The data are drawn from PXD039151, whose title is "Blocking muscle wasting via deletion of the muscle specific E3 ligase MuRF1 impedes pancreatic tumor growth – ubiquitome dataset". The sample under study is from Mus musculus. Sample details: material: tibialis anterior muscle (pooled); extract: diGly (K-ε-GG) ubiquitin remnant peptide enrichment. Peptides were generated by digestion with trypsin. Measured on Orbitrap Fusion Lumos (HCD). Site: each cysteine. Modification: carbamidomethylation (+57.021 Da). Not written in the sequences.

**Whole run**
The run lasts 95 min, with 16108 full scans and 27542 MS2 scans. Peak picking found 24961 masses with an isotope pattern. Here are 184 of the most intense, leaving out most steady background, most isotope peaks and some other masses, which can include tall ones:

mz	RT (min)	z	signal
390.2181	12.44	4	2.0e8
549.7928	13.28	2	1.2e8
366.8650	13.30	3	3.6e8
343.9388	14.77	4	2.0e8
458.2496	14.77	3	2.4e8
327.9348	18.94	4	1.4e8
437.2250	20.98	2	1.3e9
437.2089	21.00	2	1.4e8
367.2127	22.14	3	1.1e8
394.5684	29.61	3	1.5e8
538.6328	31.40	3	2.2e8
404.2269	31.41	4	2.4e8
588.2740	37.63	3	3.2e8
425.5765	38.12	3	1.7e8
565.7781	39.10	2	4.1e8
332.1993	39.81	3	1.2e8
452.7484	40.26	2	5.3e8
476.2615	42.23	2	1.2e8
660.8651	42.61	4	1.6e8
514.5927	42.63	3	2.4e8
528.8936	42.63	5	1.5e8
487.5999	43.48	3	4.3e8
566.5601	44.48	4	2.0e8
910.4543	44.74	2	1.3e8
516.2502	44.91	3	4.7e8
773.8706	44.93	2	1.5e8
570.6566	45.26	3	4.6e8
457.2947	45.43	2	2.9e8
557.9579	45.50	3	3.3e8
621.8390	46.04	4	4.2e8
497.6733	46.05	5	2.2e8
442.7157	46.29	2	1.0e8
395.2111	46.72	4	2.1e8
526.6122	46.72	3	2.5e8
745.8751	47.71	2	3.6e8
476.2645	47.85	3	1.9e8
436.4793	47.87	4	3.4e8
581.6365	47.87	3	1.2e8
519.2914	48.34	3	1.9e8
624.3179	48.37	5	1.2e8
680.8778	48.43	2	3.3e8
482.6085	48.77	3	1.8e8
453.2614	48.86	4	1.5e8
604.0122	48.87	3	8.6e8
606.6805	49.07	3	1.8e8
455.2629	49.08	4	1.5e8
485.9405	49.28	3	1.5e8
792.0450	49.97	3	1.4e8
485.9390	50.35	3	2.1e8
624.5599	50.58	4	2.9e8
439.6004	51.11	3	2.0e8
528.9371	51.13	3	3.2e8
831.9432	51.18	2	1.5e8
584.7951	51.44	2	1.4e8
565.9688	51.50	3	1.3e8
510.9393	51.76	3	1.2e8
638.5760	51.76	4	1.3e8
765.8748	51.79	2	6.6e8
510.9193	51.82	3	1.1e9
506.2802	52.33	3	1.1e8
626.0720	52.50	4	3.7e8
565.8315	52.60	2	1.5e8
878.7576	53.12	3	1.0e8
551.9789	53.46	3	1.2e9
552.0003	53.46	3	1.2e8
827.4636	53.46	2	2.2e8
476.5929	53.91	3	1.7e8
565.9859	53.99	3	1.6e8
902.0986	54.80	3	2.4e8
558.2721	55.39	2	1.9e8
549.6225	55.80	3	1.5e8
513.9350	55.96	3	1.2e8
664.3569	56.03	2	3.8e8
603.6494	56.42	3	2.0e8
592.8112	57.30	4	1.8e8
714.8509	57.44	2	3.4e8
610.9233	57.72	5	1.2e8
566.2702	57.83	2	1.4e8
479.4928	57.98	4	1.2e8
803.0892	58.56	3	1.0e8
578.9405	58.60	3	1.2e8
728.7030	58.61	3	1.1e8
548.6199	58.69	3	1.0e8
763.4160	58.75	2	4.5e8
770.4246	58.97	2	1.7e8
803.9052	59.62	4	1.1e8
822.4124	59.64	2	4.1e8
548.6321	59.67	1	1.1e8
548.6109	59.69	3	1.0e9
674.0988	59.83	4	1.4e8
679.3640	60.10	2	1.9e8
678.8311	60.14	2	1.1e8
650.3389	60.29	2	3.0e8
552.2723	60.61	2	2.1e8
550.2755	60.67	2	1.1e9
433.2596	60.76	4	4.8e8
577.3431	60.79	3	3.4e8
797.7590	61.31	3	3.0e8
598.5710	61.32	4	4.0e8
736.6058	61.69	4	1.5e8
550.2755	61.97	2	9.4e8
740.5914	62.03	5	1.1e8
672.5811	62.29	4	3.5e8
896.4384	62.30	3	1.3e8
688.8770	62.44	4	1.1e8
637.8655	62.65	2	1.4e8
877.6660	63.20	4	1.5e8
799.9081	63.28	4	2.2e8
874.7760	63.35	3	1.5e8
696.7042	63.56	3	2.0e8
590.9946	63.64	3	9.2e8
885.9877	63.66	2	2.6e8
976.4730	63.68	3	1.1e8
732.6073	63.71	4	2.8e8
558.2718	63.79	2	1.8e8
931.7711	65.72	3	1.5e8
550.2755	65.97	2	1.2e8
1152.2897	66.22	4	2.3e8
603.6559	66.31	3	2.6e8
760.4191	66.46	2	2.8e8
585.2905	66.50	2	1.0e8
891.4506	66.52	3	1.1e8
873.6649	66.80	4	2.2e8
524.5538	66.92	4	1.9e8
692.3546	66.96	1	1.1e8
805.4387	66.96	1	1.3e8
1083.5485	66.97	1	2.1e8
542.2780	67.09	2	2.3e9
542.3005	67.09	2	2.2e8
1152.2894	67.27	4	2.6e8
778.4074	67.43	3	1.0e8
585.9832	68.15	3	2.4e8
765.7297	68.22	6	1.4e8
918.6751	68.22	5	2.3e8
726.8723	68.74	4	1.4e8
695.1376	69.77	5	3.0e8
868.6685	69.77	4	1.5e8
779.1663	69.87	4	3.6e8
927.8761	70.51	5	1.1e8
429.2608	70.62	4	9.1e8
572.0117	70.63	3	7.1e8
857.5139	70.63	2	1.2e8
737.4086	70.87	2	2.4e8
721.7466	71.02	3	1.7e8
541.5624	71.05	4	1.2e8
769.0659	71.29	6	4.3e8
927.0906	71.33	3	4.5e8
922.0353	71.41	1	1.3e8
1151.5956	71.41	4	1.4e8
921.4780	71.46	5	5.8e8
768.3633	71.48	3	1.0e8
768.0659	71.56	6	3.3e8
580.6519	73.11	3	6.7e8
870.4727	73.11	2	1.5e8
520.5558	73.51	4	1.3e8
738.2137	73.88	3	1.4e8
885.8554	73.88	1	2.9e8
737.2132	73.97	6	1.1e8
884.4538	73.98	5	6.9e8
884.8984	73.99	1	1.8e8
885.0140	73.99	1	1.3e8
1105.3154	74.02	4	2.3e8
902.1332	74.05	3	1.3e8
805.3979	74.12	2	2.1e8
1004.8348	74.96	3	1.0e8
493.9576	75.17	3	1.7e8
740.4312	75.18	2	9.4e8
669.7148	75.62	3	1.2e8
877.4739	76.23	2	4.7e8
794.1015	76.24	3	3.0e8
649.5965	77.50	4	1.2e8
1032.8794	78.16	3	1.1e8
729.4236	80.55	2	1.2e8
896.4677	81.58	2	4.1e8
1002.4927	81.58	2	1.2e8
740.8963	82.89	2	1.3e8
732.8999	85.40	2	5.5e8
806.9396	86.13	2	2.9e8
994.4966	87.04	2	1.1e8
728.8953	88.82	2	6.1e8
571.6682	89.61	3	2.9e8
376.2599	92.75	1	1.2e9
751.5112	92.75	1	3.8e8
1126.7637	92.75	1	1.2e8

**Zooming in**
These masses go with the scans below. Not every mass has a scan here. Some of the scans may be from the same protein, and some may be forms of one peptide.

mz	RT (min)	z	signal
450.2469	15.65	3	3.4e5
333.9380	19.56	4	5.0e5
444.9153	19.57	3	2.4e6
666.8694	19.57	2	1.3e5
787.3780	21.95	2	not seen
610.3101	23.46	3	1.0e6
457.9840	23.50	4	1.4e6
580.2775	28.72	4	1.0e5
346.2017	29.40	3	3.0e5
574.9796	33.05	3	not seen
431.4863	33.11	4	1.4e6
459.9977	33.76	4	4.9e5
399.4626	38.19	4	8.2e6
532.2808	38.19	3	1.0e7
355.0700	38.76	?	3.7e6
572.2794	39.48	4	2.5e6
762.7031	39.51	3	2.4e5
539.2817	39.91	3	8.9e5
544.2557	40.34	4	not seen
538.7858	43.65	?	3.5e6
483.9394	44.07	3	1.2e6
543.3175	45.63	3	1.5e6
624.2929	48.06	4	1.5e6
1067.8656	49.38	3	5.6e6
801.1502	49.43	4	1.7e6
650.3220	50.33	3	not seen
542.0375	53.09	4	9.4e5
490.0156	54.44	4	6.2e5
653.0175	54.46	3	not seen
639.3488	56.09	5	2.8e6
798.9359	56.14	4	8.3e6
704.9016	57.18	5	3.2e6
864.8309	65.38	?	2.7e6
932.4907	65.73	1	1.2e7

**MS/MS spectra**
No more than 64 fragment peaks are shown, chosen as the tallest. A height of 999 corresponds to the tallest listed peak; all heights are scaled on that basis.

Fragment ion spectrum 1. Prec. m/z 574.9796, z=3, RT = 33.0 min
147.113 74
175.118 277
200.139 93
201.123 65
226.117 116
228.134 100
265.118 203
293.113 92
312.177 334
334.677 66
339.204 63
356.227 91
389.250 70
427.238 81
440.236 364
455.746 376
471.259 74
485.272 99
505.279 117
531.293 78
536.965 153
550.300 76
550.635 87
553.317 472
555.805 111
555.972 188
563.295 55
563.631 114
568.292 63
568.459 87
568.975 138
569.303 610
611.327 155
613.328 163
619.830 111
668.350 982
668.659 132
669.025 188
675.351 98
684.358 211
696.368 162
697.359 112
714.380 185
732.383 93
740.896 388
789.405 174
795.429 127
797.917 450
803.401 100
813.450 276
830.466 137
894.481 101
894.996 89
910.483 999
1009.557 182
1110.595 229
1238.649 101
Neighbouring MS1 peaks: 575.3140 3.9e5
Sequence: KNLEQTVK[GG]DLQHR (almost certain, 99%)
From: Myosin-1 (Myh1, Q5SX40) (or a close relative)
Explained peaks: 175.118 (y1), 200.139 (internal NL-CO), 201.123 (internal TV), 226.117 (b2-NH3), 228.134 (internal NL), 312.177 (y2), 334.677 (y5 2+), 339.204 (b3-NH3), 356.227 (b3), 440.236 (y3), 455.746 (y6 2+), 471.259 (internal K[GG]DL), 485.272 (b4), 505.279 (y7 2+), 553.317 (y4), 555.805 (y8 2+), 568.975 (p-H2O 3+), 569.303 (p-NH3 3+), 611.327 (y9-NH3 2+), 613.328 (b5), 619.830 (y9 2+), 668.350 (y5), 675.351 (y10-H2O 2+), 684.358 (y10 2+), 696.368 (b6-H2O), 697.359 (b6-NH3), 714.380 (b6), 732.383 (y11-NH3 2+), 740.896 (y11 2+), 789.405 (y12-NH3 2+), 795.429 (b7-H2O), 797.917 (y12 2+), 813.450 (b7), 910.483 (y6), 1009.557 (y7), 1110.595 (y8), 1238.649 (y9)

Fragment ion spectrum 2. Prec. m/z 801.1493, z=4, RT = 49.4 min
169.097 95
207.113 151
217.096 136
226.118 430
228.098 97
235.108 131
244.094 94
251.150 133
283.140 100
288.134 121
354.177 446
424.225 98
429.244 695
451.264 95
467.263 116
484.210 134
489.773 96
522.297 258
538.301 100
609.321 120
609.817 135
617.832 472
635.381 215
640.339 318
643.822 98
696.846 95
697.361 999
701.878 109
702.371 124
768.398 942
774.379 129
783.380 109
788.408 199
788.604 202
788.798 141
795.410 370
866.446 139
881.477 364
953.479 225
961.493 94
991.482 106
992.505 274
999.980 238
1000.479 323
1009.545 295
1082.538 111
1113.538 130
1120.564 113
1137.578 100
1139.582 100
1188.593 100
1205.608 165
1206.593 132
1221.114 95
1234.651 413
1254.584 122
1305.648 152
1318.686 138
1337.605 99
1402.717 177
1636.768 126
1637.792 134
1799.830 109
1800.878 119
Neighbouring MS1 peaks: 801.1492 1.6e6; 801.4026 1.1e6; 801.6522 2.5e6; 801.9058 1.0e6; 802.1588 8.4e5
Sequence: FSASSTVSSHITVSSSAYPAPQQLAGPNPGQK (highly likely, 90%)
From: Myotilin (Myot, Q9JIF9)
Explained peaks: 169.097 (internal PA), 207.113 (a2), 217.096 (b2-H2O), 226.118 (internal PQ), 235.108 (b2), 251.150 (internal HI), 283.140 (internal PGQ), 288.134 (b3-H2O), 354.177 (internal PQQ), 429.244 (y4), 451.264 (internal HITV), 467.263 (internal PQQL), 538.301 (internal PQQLA), 609.321 (y12-NH3 2+), 617.832 (y12 2+), 640.339 (y6), 643.822 (b13-H2O 2+), 697.361 (y7), 701.878 (y14 2+), 768.398 (y8), 774.379 (b16-H2O 2+), 783.380 (b16 2+), 881.477 (y9), 992.505 (y10-NH3), 1009.545 (y10), 1120.564 (y11-NH3), 1137.578 (y11), 1234.651 (y12), 1402.717 (y14), 1636.768 (b17), 1799.830 (b18)

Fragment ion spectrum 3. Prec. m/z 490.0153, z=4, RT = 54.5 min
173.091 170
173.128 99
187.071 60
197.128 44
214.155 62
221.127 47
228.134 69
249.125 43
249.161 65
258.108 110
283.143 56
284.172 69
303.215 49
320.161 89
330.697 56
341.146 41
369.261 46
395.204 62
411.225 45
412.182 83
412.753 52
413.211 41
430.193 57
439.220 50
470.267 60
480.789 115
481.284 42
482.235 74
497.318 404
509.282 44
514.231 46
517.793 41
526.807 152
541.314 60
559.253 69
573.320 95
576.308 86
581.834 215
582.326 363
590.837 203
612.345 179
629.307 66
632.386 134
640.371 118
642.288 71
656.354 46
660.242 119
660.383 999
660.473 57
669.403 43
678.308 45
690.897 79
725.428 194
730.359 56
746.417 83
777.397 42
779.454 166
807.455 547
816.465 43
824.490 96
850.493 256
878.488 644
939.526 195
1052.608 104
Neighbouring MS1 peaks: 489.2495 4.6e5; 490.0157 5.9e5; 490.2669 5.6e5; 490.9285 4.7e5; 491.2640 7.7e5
Sequence: AGEATFTVQLDVLAKEHK (almost certain, 99%)
From: Myotilin (Myot, Q9JIF9)
Explained peaks: 258.108 (b3), 284.172 (y2), 320.161 (internal ATF), 395.204 (y3-H2O), 412.182 (b5-H2O), 412.753 (y7 2+), 413.211 (y3), 430.193 (b5), 470.267 (y8 2+), 526.807 (y9 2+), 541.314 (y4), 559.253 (b6-H2O), 581.834 (y10-H2O 2+), 582.326 (y10-NH3 2+), 590.837 (y10 2+), 612.345 (y5), 640.371 (y11 2+), 678.308 (b7), 690.897 (y12 2+), 725.428 (y6), 824.490 (y7), 939.526 (y8), 1052.608 (y9)

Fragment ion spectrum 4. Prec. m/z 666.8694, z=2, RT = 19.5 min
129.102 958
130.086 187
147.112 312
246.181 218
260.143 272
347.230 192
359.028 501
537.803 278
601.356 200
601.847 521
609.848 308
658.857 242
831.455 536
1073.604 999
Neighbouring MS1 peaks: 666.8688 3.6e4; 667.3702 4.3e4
Sequence: MKK[GG]NLEQTVK (almost certain, 99%)
From: Myosin-1 (Myh1, Q5SX40) (or a close relative)
Explained peaks: 129.102 (y1-H2O), 130.086 (y1-NH3), 147.112 (y1), 246.181 (y2), 260.143 (b2), 347.230 (y3), 601.356 (y9 2+), 831.455 (y7), 1073.604 (y8)

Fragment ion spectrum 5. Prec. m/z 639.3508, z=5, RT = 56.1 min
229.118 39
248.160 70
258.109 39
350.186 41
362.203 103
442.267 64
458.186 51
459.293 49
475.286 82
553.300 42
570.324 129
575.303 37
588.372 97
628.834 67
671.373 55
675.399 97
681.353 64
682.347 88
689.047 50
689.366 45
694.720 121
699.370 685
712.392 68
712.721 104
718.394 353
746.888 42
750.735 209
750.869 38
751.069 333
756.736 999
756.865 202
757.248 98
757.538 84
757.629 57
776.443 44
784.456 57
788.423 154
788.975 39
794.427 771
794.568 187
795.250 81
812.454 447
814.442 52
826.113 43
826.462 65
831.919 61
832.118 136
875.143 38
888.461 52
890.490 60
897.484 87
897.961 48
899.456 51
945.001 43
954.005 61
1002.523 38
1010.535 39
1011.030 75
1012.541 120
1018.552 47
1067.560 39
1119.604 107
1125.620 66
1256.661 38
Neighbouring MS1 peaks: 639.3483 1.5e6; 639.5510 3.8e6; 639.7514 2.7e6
Sequence: KIAEQELLDASERVQLLHTQNTSLINTK (almost certain, 99%)
From: Myosin-1 (Myh1, Q5SX40) (or a close relative)
Explained peaks: 229.118 (internal LD), 248.160 (y2), 258.109 (internal EQ), 350.186 (b6 2+), 362.203 (y3), 442.267 (b4), 458.186 (internal AEQE), 475.286 (y4), 553.300 (b5-NH3), 570.324 (b5), 588.372 (y5), 628.834 (y11 2+), 671.373 (a6), 675.399 (y6), 681.353 (b6-H2O), 682.347 (b6-NH3), 694.720 (y18 3+), 699.370 (b6), 718.394 (y19 3+), 756.736 (y20 3+), 776.443 (y7), 784.456 (a7), 794.427 (y21 3+), 812.454 (b7), 832.118 (y22 3+), 875.143 (y23 3+), 890.490 (y8), 1018.552 (y9), 1119.604 (y10), 1256.661 (y11)

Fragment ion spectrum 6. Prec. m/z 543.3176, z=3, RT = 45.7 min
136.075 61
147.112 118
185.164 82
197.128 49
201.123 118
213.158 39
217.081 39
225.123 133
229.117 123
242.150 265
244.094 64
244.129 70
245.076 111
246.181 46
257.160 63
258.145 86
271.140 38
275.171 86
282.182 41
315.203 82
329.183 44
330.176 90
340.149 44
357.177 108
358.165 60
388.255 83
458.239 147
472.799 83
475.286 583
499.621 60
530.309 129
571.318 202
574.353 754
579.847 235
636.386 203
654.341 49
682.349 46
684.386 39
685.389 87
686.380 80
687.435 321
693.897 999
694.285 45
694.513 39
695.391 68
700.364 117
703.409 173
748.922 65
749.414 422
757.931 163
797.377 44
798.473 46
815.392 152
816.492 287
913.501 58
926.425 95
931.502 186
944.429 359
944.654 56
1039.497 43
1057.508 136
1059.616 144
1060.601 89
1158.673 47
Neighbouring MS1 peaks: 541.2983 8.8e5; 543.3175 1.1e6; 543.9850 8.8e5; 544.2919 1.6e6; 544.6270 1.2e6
Sequence: LQDLVDKLQSK[GG]VK (more likely than not, 75%); else LQDLVDKLQSKVK[GG] (less likely, 20%)
From: Myosin-1 (Myh1, Q5SX40)
Explained peaks, taking the likeliest candidate: 147.112 (y1), 185.164 (internal LV-CO), 201.123 (internal DL-CO), 213.158 (internal LV), 225.123 (b2-NH3), 229.117 (internal DL), 242.150 (b2), 244.094 (internal QD), 244.129 (internal DK), 246.181 (y2), 329.183 (a3), 330.176 (internal SK[GG]), 340.149 (b3-NH3), 357.177 (b3), 472.799 (y7 2+), 530.309 (y8 2+), 571.318 (internal LQSK[GG]), 579.847 (y9 2+), 636.386 (y10 2+), 686.380 (y5-NH3), 693.897 (y11 2+), 703.409 (y5), 748.922 (y12-H2O 2+), 749.414 (y12-NH3 2+), 757.931 (y12 2+), 816.492 (y6), 1059.616 (y8), 1158.673 (y9)

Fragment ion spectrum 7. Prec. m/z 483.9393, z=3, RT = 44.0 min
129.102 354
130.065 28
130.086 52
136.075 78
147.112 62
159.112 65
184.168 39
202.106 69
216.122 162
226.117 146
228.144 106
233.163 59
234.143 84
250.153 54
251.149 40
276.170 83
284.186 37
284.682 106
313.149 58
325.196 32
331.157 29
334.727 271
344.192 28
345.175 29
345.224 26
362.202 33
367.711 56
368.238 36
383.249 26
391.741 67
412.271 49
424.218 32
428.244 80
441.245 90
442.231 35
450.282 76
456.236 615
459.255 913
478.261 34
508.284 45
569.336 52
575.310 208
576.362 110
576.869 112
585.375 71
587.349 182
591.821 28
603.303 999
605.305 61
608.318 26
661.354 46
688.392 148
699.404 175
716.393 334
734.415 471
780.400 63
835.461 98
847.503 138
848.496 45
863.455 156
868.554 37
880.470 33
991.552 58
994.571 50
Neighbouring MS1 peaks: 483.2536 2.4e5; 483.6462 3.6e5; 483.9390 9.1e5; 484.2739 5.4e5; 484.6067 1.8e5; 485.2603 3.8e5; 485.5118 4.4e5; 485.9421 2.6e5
Sequence: RAPMFIFKPQSK (almost certain, 99%)
From: Myotilin (Myot, Q9JIF9)
Explained peaks: 129.102 (y1-H2O), 130.086 (y1-NH3), 147.112 (y1), 226.117 (internal PQ), 228.144 (b2), 234.143 (y2), 276.170 (internal FK), 313.149 (internal PQS), 325.196 (b3), 344.192 (y3-H2O), 345.175 (y3-NH3), 362.202 (y3), 367.711 (y6 2+), 428.244 (a4), 441.245 (y4-H2O), 442.231 (y4-NH3), 456.236 (b4), 459.255 (y4), 478.261 (p-NH3 3+), 569.336 (y5-H2O), 575.310 (a5), 587.349 (y5), 603.303 (b5), 688.392 (a6), 716.393 (b6), 734.415 (y6), 835.461 (a7), 847.503 (y7), 863.455 (b7), 991.552 (b8), 994.571 (y8)

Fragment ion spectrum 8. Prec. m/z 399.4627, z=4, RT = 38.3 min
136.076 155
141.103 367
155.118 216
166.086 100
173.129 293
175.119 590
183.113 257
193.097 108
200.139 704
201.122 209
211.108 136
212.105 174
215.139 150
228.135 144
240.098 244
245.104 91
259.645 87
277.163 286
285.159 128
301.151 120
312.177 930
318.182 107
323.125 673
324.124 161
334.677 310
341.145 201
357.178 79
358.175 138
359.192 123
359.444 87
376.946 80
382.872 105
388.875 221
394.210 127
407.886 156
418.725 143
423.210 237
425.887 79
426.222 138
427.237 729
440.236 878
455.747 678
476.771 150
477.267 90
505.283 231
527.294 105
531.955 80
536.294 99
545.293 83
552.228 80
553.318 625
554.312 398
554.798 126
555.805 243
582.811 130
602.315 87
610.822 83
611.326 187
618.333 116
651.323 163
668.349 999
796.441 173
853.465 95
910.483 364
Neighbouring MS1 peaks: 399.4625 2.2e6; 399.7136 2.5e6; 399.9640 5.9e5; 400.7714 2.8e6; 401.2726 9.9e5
Relative to scan 1, the neutral mass is about 128.10 Da lighter. The peaks in common include that scan's y3, y4, y5, y5 2+, y6, y6 2+, y7 2+ and y8 2+. Shifted by that mass: that scan's b3 to 228.135 (b2 here), b4 to 357.178 (b3 here).
Sequence: NLEQTVK[GG]DLQHR (almost certain, 99%)
From: Myosin-1 (Myh1, Q5SX40) (or a close relative)
Explained peaks: 173.129 (internal TV-CO), 175.119 (y1), 183.113 (internal TV-H2O), 200.139 (a2), 201.122 (internal TV), 211.108 (b2-NH3), 212.105 (y3-NH3 2+), 228.135 (b2), 277.163 (y4 2+), 312.177 (y2), 334.677 (y5 2+), 357.178 (b3), 358.175 (internal K[GG]D), 423.210 (y3-NH3), 440.236 (y3), 455.747 (y6 2+), 505.283 (y7 2+), 536.294 (y4-NH3), 553.318 (y4), 555.805 (y8 2+), 610.822 (y9-H2O 2+), 611.326 (y9-NH3 2+), 651.323 (y5-NH3), 668.349 (y5), 910.483 (y6)

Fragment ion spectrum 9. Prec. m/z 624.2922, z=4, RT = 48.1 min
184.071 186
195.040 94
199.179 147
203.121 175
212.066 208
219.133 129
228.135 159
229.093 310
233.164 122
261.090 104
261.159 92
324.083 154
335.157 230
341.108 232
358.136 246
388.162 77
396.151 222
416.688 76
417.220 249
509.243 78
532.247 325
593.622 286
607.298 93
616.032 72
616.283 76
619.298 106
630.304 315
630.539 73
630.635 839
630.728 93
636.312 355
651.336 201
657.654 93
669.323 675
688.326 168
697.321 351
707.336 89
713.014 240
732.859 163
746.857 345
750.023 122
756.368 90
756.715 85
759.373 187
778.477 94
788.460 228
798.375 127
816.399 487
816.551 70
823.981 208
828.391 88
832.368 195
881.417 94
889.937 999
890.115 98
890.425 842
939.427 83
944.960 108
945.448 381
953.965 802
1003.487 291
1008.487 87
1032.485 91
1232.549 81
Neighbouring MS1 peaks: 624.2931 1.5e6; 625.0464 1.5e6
Sequence: NNEMVQFNTDRISLYHDNAGR (almost certain, 99%)
From: Myotilin (Myot, Q9JIF9)
Explained peaks: 212.066 (b2-NH3), 228.135 (internal VQ), 229.093 (b2), 261.090 (internal EM), 335.157 (y6 2+), 341.108 (b3-NH3), 358.136 (b3), 416.688 (y7 2+), 417.220 (y4), 532.247 (y5), 593.622 (y15 3+), 636.312 (y16 3+), 651.336 (y11 2+), 669.323 (y17 3+), 713.014 (y18 3+), 759.373 (y13 2+), 816.399 (y14 2+), 832.368 (y7), 881.417 (y15-NH3 2+), 889.937 (y15 2+), 944.960 (y16-H2O 2+), 945.448 (y8), 953.965 (y16 2+), 1003.487 (y17 2+), 1032.485 (y9)

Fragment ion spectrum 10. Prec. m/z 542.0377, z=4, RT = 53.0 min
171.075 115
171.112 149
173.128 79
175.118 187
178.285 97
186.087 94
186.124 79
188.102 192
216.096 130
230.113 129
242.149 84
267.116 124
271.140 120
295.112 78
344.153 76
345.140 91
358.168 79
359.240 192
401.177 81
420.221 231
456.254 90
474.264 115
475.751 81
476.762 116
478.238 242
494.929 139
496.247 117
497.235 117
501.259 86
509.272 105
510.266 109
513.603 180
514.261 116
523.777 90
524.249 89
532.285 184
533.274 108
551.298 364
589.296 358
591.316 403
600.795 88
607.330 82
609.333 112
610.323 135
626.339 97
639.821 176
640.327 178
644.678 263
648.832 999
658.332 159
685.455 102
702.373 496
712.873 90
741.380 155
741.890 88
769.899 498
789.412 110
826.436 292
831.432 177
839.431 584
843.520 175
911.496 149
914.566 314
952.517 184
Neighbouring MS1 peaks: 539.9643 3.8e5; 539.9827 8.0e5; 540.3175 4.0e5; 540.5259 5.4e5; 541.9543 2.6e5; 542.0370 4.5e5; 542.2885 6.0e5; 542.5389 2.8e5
Sequence: NTQGILK[GG]DTQLHLDDALR (almost certain, 99%)
From: Myosin-1 (Myh1, Q5SX40) (or a close relative)
Explained peaks: 171.112 (internal GI), 175.118 (y1), 186.087 (internal QG), 188.102 (a2), 216.096 (b2), 230.113 (internal TQ), 242.149 (internal QL), 344.153 (b3), 345.140 (internal DTQ), 358.168 (internal K[GG]D), 359.240 (y3), 401.177 (b4), 420.221 (y7 2+), 456.254 (y4-H2O), 474.264 (y4), 476.762 (y8 2+), 496.247 (b5-H2O), 497.235 (b5-NH3), 513.603 (y12 3+), 514.261 (b5), 532.285 (y9-NH3 2+), 551.298 (y13 3+), 589.296 (y5), 591.316 (y10 2+), 609.333 (b6-H2O), 610.323 (b6-NH3), 639.821 (y11-H2O 2+), 640.327 (y11-NH3 2+), 648.832 (y11 2+), 702.373 (y6), 769.899 (y12 2+), 826.436 (y13 2+), 839.431 (y7), 911.496 (y15 2+), 952.517 (y8)

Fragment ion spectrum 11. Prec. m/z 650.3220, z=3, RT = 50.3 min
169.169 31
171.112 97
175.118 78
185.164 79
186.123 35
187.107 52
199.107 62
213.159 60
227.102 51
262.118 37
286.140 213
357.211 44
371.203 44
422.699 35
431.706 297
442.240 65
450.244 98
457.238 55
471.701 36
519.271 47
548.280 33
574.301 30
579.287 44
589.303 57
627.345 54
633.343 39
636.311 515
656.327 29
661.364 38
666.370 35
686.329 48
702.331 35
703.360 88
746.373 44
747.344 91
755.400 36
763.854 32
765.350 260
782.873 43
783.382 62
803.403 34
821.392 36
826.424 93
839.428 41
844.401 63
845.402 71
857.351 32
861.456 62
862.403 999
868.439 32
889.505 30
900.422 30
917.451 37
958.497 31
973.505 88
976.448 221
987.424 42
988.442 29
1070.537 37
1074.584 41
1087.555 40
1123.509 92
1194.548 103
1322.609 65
Sequence: GLDVK[GG]QAFNPEGEFQR (almost certain, 99%)
From: Myotilin (Myot, Q9JIF9)
Explained peaks: 171.112 (b2), 175.118 (y1), 199.107 (internal PE-CO), 227.102 (internal PE), 262.118 (internal FN), 286.140 (b3), 371.203 (internal K[GG]Q), 422.699 (y7-H2O 2+), 431.706 (y7 2+), 442.240 (internal K[GG]QA), 450.244 (y3), 457.238 (internal DVK[GG]), 579.287 (y4), 589.303 (internal K[GG]QAF), 627.345 (b5), 636.311 (y5), 747.344 (y6-H2O), 755.400 (b6), 765.350 (y6), 782.873 (y12 2+), 844.401 (y7-H2O), 862.403 (y7), 973.505 (b8), 976.448 (y8), 1087.555 (b9), 1123.509 (y9), 1194.548 (y10), 1322.609 (y11)

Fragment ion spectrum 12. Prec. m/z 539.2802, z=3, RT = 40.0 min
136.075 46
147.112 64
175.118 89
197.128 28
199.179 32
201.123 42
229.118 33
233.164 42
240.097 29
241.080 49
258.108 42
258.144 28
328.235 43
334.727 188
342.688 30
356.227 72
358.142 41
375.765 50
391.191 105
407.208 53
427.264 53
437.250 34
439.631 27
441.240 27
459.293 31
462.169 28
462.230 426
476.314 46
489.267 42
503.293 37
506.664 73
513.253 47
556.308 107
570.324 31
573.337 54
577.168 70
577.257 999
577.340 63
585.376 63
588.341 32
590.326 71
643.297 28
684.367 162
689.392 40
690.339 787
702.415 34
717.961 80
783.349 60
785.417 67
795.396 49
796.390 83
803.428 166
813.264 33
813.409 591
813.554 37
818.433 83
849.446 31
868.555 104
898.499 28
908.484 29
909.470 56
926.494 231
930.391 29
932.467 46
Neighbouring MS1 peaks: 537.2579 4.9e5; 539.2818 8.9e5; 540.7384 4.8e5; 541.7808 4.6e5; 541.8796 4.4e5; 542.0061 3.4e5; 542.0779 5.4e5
Sequence: K[GG]IAEQELLDASER (almost certain, 99%)
From: Myosin-1 (Myh1, Q5SX40) (or a close relative)
Explained peaks: 175.118 (y1), 201.123 (internal LD-CO), 229.118 (internal LD), 240.097 (internal EQ-H2O), 258.108 (internal EQ), 328.235 (a2), 342.688 (b5 2+), 356.227 (b2), 391.191 (y3), 407.208 (b6 2+), 427.264 (b3), 462.230 (y4), 556.308 (b4), 577.257 (y5), 684.367 (b5), 690.339 (y6), 785.417 (y7-H2O), 795.396 (b6-H2O), 796.390 (b6-NH3), 803.428 (y7), 813.409 (b6), 898.499 (a7), 908.484 (b7-H2O), 909.470 (b7-NH3), 926.494 (b7), 932.467 (y8)

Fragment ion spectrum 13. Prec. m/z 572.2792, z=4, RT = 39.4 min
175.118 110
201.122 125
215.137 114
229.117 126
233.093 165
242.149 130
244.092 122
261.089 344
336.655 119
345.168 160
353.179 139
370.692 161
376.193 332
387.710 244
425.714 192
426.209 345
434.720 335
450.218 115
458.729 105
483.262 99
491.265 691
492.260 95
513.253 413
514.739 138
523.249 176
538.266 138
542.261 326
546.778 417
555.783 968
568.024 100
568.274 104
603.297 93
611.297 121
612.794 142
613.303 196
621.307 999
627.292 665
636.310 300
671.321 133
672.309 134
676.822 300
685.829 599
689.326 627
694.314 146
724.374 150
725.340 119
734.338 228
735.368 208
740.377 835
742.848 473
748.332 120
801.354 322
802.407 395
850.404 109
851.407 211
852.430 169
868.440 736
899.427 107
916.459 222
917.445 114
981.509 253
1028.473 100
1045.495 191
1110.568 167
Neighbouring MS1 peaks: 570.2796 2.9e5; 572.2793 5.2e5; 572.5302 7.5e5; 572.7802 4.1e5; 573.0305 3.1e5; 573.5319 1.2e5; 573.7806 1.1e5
Sequence: KKMEGDLNEMEIQLNHSNR (almost certain, 99%)
From: Myosin-1 (Myh1, Q5SX40) (or a close relative)
Explained peaks: 175.118 (y1), 201.122 (internal DL-CO), 229.117 (internal DL), 233.093 (internal ME-CO), 242.149 (internal IQ), 244.092 (internal NE), 261.089 (internal ME), 336.655 (b6-NH3 2+), 345.168 (b6 2+), 370.692 (y6 2+), 376.193 (y3), 425.714 (y7-H2O 2+), 426.209 (y7-NH3 2+), 434.720 (y7 2+), 450.218 (b8-NH3 2+), 458.729 (b8 2+), 491.265 (y8 2+), 513.253 (y4), 514.739 (b9-NH3 2+), 523.249 (b9 2+), 546.778 (y9-H2O 2+), 555.783 (y9 2+), 568.024 (p-NH3 4+), 568.274 (p-NH3 4+ 13C), 612.794 (y10-NH3 2+), 621.307 (y10 2+), 627.292 (y5), 671.321 (b6-H2O), 672.309 (b6-NH3), 676.822 (y11-H2O 2+), 685.829 (y11 2+), 689.326 (b6), 734.338 (y12-NH3 2+), 740.377 (y6), 742.848 (y12 2+), 802.407 (b7), 851.407 (y7-NH3), 868.440 (y7), 899.427 (b8-NH3), 916.459 (b8), 981.509 (y8), 1028.473 (b9-NH3), 1045.495 (b9), 1110.568 (y9)

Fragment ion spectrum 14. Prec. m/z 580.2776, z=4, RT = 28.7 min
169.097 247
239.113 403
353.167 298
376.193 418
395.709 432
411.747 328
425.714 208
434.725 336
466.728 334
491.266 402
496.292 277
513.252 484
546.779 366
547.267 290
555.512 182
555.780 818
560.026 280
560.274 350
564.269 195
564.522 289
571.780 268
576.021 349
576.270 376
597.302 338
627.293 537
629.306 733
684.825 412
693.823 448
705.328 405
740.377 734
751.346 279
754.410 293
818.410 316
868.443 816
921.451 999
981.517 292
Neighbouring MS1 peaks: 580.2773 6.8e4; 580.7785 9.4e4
Relative to scan 13, the neutral mass is about 31.99 Da heavier. Recurring here: that scan's y4, y5, y6, y7, y7 2+, y8, y8 2+ and y9 2+.
Sequence: KKM[Oxidation]EGDLNEM[Oxidation]EIQLNHSNR (almost certain, 99%)
From: Myosin-1 (Myh1, Q5SX40) (or a close relative)
Explained peaks: 353.167 (b6 2+), 376.193 (y3), 425.714 (y7-H2O 2+), 434.725 (y7 2+), 466.728 (b8 2+), 491.266 (y8 2+), 513.252 (y4), 546.779 (y9-H2O 2+), 547.267 (y9-NH3 2+), 555.780 (y9 2+), 576.021 (p-NH3 4+), 576.270 (p-NH3 4+ 13C), 597.302 (y10-CH4SO 2+), 627.293 (y5), 629.306 (y10 2+), 684.825 (y11-H2O 2+), 693.823 (y11 2+), 705.328 (b6), 740.377 (y6), 754.410 (b7-CH4SO), 818.410 (b7), 868.443 (y7), 981.517 (y8)

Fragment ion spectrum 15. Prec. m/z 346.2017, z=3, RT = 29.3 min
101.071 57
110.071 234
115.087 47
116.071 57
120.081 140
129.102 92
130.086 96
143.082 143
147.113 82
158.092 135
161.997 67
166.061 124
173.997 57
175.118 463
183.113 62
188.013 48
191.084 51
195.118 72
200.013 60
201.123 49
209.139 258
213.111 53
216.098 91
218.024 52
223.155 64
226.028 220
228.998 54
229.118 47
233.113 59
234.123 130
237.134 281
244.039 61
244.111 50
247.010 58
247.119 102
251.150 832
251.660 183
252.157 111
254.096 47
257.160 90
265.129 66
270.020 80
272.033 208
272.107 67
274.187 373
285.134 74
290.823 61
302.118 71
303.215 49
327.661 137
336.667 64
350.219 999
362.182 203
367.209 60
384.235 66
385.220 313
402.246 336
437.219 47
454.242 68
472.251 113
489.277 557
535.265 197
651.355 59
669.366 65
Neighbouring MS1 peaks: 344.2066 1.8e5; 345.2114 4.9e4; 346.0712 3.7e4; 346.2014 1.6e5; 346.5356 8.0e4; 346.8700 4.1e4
Sequence: LHVPTSQVR (almost certain, 99%)
From: Myotilin (Myot, Q9JIF9)
Explained peaks: 101.071 (immonium Q), 110.071 (immonium H), 158.092 (y1-NH3), 175.118 (y1), 209.139 (internal HV-CO), 216.098 (internal SQ), 223.155 (a2), 237.134 (internal HV), 251.150 (b2), 257.160 (y2-NH3), 274.187 (y2), 350.219 (b3), 384.235 (y3-H2O), 385.220 (y3-NH3), 402.246 (y3), 472.251 (y4-NH3), 489.277 (y4), 669.366 (y6-H2O)

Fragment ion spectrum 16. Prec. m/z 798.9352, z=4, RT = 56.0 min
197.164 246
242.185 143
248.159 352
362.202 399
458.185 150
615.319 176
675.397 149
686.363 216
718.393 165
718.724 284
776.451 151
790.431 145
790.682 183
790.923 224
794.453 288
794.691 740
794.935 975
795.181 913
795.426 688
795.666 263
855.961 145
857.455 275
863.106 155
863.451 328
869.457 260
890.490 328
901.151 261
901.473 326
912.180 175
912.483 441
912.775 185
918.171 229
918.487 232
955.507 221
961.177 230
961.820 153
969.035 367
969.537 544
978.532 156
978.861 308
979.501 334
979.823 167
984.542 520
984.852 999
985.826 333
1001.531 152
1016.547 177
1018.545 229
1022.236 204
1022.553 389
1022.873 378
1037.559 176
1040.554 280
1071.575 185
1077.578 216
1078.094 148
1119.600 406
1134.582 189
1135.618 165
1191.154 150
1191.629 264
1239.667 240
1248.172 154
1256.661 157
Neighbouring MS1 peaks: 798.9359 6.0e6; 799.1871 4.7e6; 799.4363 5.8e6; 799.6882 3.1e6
The same neutral mass as scan 5, in a different charge state and at about the same time. Shared peaks include scan 5's y3, y6, y7, y8, y9, y10, y11 and y19 3+.
Sequence: KIAEQELLDASERVQLLHTQNTSLINTK (almost certain, 99%)
From: Myosin-1 (Myh1, Q5SX40) (or a close relative)
Explained peaks: 242.185 (b2), 248.159 (y2), 362.202 (y3), 458.185 (internal AEQE), 675.397 (y6), 718.393 (y19 3+), 718.724 (y19 3+ 13C), 776.451 (y7), 794.453 (b7-H2O), 794.691 (p-NH3 4+), 794.935 (p-NH3 4+ 13C), 795.181 (p-NH3 4+ 13C2), 795.426 (b7-NH3), 855.961 (b15 2+), 890.490 (y8), 912.483 (b16 2+), 969.035 (b17 2+), 969.537 (b17 2+ 13C), 1001.531 (y9-NH3), 1018.545 (y9), 1022.553 (b9-H2O), 1037.559 (b18 2+), 1040.554 (b9), 1119.600 (y10), 1134.582 (y20 2+), 1191.154 (y21 2+), 1256.661 (y11)

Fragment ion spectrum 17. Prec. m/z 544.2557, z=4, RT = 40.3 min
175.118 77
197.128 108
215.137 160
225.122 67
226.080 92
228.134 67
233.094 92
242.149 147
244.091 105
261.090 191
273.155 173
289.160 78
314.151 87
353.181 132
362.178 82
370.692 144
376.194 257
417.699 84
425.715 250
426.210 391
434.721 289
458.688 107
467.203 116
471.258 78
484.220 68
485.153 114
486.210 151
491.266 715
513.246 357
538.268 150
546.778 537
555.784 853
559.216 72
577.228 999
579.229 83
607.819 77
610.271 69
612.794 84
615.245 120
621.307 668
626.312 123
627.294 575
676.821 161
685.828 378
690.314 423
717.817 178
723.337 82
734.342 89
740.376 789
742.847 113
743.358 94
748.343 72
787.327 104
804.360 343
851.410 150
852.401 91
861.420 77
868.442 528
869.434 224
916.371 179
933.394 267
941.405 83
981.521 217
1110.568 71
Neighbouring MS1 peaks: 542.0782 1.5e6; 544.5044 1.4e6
Relative to scan 14, this peptide measures about 144.09 Da lighter. The peaks in common include scan 14's y4, y5, y6, y7, y7 2+, y8, y8 2+ and y9 2+.
Sequence: KM[Oxidation]EGDLNEMEIQLNHSNR (almost certain, 99%)
From: Myosin-1 (Myh1, Q5SX40) (or a close relative)
Explained peaks: 175.118 (y1), 226.080 (internal NE-H2O), 228.134 (internal LN), 233.094 (internal EM-CO), 242.149 (internal IQ), 244.091 (internal NE), 261.090 (internal EM), 289.160 (y2), 314.151 (y5 2+), 362.178 (y6-NH3 2+), 370.692 (y6 2+), 376.194 (y3), 425.715 (y7-H2O 2+), 426.210 (y7-NH3 2+), 434.721 (y7 2+), 458.688 (b8-NH3 2+), 467.203 (b8 2+), 491.266 (y8 2+), 513.246 (y4), 546.778 (y9-H2O 2+), 555.784 (y9 2+), 559.216 (b5-H2O), 577.228 (b5), 610.271 (y5-NH3), 612.794 (y10-NH3 2+), 621.307 (y10 2+), 626.312 (b6-CH4SO), 627.294 (y5), 676.821 (y11-H2O 2+), 685.828 (y11 2+), 690.314 (b6), 717.817 (b12 2+), 734.342 (y12-NH3 2+), 740.376 (y6), 742.847 (y12 2+), 787.327 (b7-NH3), 804.360 (b7), 851.410 (y7-NH3), 868.442 (y7), 916.371 (b8-NH3), 933.394 (b8), 941.405 (y16-NH3 2+), 981.521 (y8), 1110.568 (y9)

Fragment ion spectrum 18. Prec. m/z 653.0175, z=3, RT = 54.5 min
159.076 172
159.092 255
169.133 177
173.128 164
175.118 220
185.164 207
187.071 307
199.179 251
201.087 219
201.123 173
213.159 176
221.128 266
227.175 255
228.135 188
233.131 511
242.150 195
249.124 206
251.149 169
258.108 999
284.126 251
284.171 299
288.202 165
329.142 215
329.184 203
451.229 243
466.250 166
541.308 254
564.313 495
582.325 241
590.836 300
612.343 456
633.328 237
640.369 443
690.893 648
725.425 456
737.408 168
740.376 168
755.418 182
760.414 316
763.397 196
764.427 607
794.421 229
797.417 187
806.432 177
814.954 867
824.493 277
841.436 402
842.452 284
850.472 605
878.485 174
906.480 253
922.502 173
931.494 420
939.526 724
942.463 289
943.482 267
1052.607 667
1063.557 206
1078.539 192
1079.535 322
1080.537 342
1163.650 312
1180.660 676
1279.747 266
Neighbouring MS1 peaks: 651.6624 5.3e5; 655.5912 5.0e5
The same neutral mass as scan 3, in a different charge state and at about the same time. Recurring here: scan 3's y5, y6, y7, y8, y9, y10 2+, y11 2+ and y12 2+.
Sequence: AGEATFTVQLDVLAKEHK (almost certain, 99%)
From: Myotilin (Myot, Q9JIF9)
Explained peaks: 159.076 (internal GE-CO), 173.128 (internal TV-CO), 185.164 (internal VL-CO), 187.071 (internal GE), 201.087 (internal EA), 201.123 (internal TV), 213.159 (internal VL), 221.128 (internal TF-CO), 228.135 (internal VQ), 242.150 (internal QL), 249.124 (internal TF), 258.108 (b3), 284.171 (y2), 329.142 (b4), 541.308 (y4), 582.325 (y10-NH3 2+), 590.836 (y10 2+), 612.343 (y5), 640.369 (y11 2+), 690.893 (y12 2+), 725.425 (y6), 755.418 (y13-H2O 2+), 764.427 (y13 2+), 806.432 (y14-NH3 2+), 814.954 (y14 2+), 824.493 (y7), 850.472 (y15 2+), 906.480 (y16-NH3 2+), 922.502 (y8-NH3), 939.526 (y8), 1052.607 (y9), 1163.650 (y10-NH3), 1180.660 (y10), 1279.747 (y11)

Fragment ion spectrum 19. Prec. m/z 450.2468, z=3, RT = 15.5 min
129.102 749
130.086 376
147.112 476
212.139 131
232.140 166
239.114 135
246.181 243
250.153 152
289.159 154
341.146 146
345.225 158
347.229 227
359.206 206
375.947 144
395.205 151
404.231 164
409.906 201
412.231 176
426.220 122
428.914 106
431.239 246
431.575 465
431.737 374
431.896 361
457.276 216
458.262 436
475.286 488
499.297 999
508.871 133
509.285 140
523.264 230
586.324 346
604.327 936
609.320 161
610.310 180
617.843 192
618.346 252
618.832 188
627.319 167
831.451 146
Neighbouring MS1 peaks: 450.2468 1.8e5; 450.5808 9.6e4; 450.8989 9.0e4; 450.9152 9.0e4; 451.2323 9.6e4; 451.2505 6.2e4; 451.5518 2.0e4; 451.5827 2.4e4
Against scan 4, the neutral mass is about 15.99 Da heavier. Shared peaks include scan 4's y1, y2, y3 and y7.
Sequence: M[Oxidation]KK[GG]NLEQTVK (about even, 50%); else M[Oxidation]K[GG]KNLEQTVK (about even, 45%)
From: Myosin-1 (Myh1, Q5SX40) (or a close relative)
Explained peaks, taking the likeliest candidate: 129.102 (y1-H2O), 130.086 (y1-NH3), 147.112 (y1), 212.139 (b2-CH4SO), 246.181 (y2), 347.229 (y3), 359.206 (y6 2+), 428.914 (p-CH4SO 3+), 457.276 (y4-H2O), 458.262 (y4-NH3), 475.286 (y4), 586.324 (y5-H2O), 604.327 (y5), 831.451 (y7)

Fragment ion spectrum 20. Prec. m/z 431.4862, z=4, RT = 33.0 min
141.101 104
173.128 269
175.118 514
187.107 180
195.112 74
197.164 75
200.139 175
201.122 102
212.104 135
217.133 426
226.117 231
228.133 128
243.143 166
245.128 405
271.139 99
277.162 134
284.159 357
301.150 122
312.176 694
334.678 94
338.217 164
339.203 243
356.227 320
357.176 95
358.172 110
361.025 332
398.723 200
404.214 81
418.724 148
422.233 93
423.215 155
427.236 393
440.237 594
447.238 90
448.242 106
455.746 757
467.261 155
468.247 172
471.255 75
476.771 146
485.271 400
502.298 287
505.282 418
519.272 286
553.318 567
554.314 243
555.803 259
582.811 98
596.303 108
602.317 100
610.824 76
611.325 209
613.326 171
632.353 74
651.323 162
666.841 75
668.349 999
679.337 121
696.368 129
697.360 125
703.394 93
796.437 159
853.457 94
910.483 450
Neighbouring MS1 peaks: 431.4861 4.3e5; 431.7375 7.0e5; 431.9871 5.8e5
Same neutral mass as scan 1, in a different charge state and at about the same time. Shared peaks include scan 1's y3, y4, y5, y5 2+, y6, y6 2+, y7 2+ and y8 2+.
Sequence: KNLEQTVK[GG]DLQHR (almost certain, 99%)
From: Myosin-1 (Myh1, Q5SX40) (or a close relative)
Explained peaks: 173.128 (internal TV-CO), 175.118 (y1), 200.139 (internal NL-CO), 201.122 (internal TV), 226.117 (b2-NH3), 228.133 (internal NL), 243.143 (b2), 277.162 (y4 2+), 312.176 (y2), 334.678 (y5 2+), 338.217 (b3-H2O), 339.203 (b3-NH3), 356.227 (b3), 357.176 (internal NLE), 358.172 (internal K[GG]D), 423.215 (y3-NH3), 427.236 (p-NH3 4+), 440.237 (y3), 447.238 (y6-NH3 2+), 455.746 (y6 2+), 467.261 (b4-H2O), 468.247 (b4-NH3), 471.255 (b11 3+), 485.271 (b4), 505.282 (y7 2+), 553.318 (y4), 555.803 (y8 2+), 596.303 (b5-NH3), 610.824 (y9-H2O 2+), 611.325 (y9-NH3 2+), 613.326 (b5), 651.323 (y5-NH3), 668.349 (y5), 696.368 (b6-H2O), 697.360 (b6-NH3), 910.483 (y6)

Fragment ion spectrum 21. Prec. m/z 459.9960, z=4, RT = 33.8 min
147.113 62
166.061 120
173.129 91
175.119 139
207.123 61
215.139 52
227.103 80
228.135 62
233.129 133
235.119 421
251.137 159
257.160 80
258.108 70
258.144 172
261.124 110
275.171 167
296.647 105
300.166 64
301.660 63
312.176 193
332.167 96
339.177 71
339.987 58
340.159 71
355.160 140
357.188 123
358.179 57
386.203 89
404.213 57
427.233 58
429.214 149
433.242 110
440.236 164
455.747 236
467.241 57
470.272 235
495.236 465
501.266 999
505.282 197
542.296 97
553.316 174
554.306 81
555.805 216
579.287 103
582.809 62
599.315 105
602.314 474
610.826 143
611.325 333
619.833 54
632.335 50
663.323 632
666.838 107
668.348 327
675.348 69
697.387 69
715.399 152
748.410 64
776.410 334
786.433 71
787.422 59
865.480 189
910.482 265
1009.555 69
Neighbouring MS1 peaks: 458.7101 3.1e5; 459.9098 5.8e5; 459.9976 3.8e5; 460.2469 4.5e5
Compared with scan 1, this peptide measures about 114.04 Da heavier. Shared peaks include scan 1's y4, y5, y6, y6 2+, y7, y7 2+, y8 2+ and y9 2+. Shifted by that mass: scan 1's b3 to 470.272, b4 to 599.315.
Sequence: K[GG]NLEQTVK[GG]DLQHR (highly likely, 90%)
From: Myosin-1 (Myh1, Q5SX40) (or a close relative)
Explained peaks: 175.119 (y1), 312.176 (y2), 339.177 (b2-H2O), 340.159 (b2-NH3), 357.188 (b2), 440.236 (y3), 455.747 (y6 2+), 470.272 (b3), 505.282 (y7 2+), 553.316 (y4), 555.805 (y8 2+), 599.315 (b4), 610.826 (y9-H2O 2+), 611.325 (y9-NH3 2+), 619.833 (y9 2+), 668.348 (y5), 675.348 (y10-H2O 2+), 910.482 (y6), 1009.555 (y7)

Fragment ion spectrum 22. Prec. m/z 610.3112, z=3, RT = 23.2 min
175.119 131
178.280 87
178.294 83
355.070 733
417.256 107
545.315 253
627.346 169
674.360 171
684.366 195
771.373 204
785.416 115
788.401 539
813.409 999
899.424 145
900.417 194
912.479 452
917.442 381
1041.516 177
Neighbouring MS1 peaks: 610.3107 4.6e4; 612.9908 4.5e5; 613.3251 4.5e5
Sequence: VRELEGEVENEQK[GG]R (almost certain, 99%)
From: Myosin-1 (Myh1, Q5SX40) (or a close relative)
Explained peaks: 175.119 (y1), 417.256 (y2), 545.315 (y3), 627.346 (b5), 674.360 (y4), 684.366 (b6), 771.373 (y5-NH3), 785.416 (a7), 788.401 (y5), 813.409 (b7), 899.424 (y6-H2O), 900.417 (y6-NH3), 912.479 (b8), 917.442 (y6), 1041.516 (b9)

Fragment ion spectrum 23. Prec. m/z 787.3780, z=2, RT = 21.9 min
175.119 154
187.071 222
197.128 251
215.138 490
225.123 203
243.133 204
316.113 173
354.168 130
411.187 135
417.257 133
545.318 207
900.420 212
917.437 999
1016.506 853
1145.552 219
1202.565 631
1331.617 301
Against scan 22, this peptide measures about 255.17 Da lighter. Shared peaks include that scan's y1, y2, y3 and y6.
Sequence: ELEGEVENEQK[GG]R (almost certain, 99%)
From: Myosin-1 (Myh1, Q5SX40) (or a close relative)
Explained peaks: 175.119 (y1), 187.071 (internal EG), 215.138 (a2), 225.123 (b2-H2O), 243.133 (b2), 316.113 (internal EGE), 354.168 (b3-H2O), 411.187 (b4-H2O), 417.257 (y2), 545.318 (y3), 900.420 (y6-NH3), 917.437 (y6), 1016.506 (y7), 1145.552 (y8), 1202.565 (y9), 1331.617 (y10)

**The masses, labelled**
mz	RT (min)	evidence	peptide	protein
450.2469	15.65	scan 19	M[Oxidation]KK[GG]NLEQTVK (site uncertain)	Myh1 (or a close relative)
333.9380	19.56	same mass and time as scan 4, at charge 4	MKK[GG]NLEQTVK	Myh1 (or a close relative)
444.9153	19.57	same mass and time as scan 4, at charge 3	MKK[GG]NLEQTVK	Myh1 (or a close relative)
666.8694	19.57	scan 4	MKK[GG]NLEQTVK	Myh1 (or a close relative)
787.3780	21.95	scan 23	ELEGEVENEQK[GG]R	Myh1 (or a close relative)
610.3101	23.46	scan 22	VRELEGEVENEQK[GG]R	Myh1 (or a close relative)
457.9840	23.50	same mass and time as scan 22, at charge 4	VRELEGEVENEQK[GG]R	Myh1 (or a close relative)
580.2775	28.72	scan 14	KKM[Oxidation]EGDLNEM[Oxidation]EIQLNHSNR	Myh1 (or a close relative)
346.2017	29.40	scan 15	LHVPTSQVR	Myot
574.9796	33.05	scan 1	KNLEQTVK[GG]DLQHR	Myh1 (or a close relative)
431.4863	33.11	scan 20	KNLEQTVK[GG]DLQHR	Myh1 (or a close relative)
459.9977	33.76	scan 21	K[GG]NLEQTVK[GG]DLQHR	Myh1 (or a close relative)
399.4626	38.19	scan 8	NLEQTVK[GG]DLQHR	Myh1 (or a close relative)
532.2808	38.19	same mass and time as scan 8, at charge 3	NLEQTVK[GG]DLQHR	Myh1 (or a close relative)
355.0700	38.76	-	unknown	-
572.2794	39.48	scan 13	KKMEGDLNEMEIQLNHSNR	Myh1 (or a close relative)
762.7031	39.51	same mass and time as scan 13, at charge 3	KKMEGDLNEMEIQLNHSNR	Myh1 (or a close relative)
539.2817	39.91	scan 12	K[GG]IAEQELLDASER	Myh1 (or a close relative)
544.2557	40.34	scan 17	KM[Oxidation]EGDLNEMEIQLNHSNR	Myh1 (or a close relative)
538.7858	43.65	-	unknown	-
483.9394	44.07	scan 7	RAPMFIFKPQSK	Myot
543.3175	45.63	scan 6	LQDLVDKLQSK[GG]VK (site uncertain)	Myh1
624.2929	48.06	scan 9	NNEMVQFNTDRISLYHDNAGR	Myot
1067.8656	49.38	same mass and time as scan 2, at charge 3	FSASSTVSSHITVSSSAYPAPQQLAGPNPGQK	Myot
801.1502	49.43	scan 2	FSASSTVSSHITVSSSAYPAPQQLAGPNPGQK	Myot
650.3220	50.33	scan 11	GLDVK[GG]QAFNPEGEFQR	Myot
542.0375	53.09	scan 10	NTQGILK[GG]DTQLHLDDALR	Myh1 (or a close relative)
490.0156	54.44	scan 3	AGEATFTVQLDVLAKEHK	Myot
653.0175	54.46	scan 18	AGEATFTVQLDVLAKEHK	Myot
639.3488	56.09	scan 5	KIAEQELLDASERVQLLHTQNTSLINTK	Myh1 (or a close relative)
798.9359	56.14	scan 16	KIAEQELLDASERVQLLHTQNTSLINTK	Myh1 (or a close relative)
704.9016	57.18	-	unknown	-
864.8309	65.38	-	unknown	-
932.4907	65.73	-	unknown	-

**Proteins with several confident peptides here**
- Scans 1, 4, 5, 6, 8, 10, 12, 13, 14, 16, 17, 19, 20, 21, 22 and 23: 11 peptides of Myosin-1 (Myh1, Q5SX40). These scans cover residues 1623-1641, 1652-1669, 1707-1734, 1789-1803, 1826-1839 and 1871-1883 of its 1942 residues. 10 of the peptides could also come from a close relative.
- Scans 2, 3, 7, 9, 11, 15 and 18: 6 peptides of Myotilin (Myot, Q9JIF9). These scans cover residues 52-83, 218-226, 327-356, 383-403 and 468-483 of its 496 residues.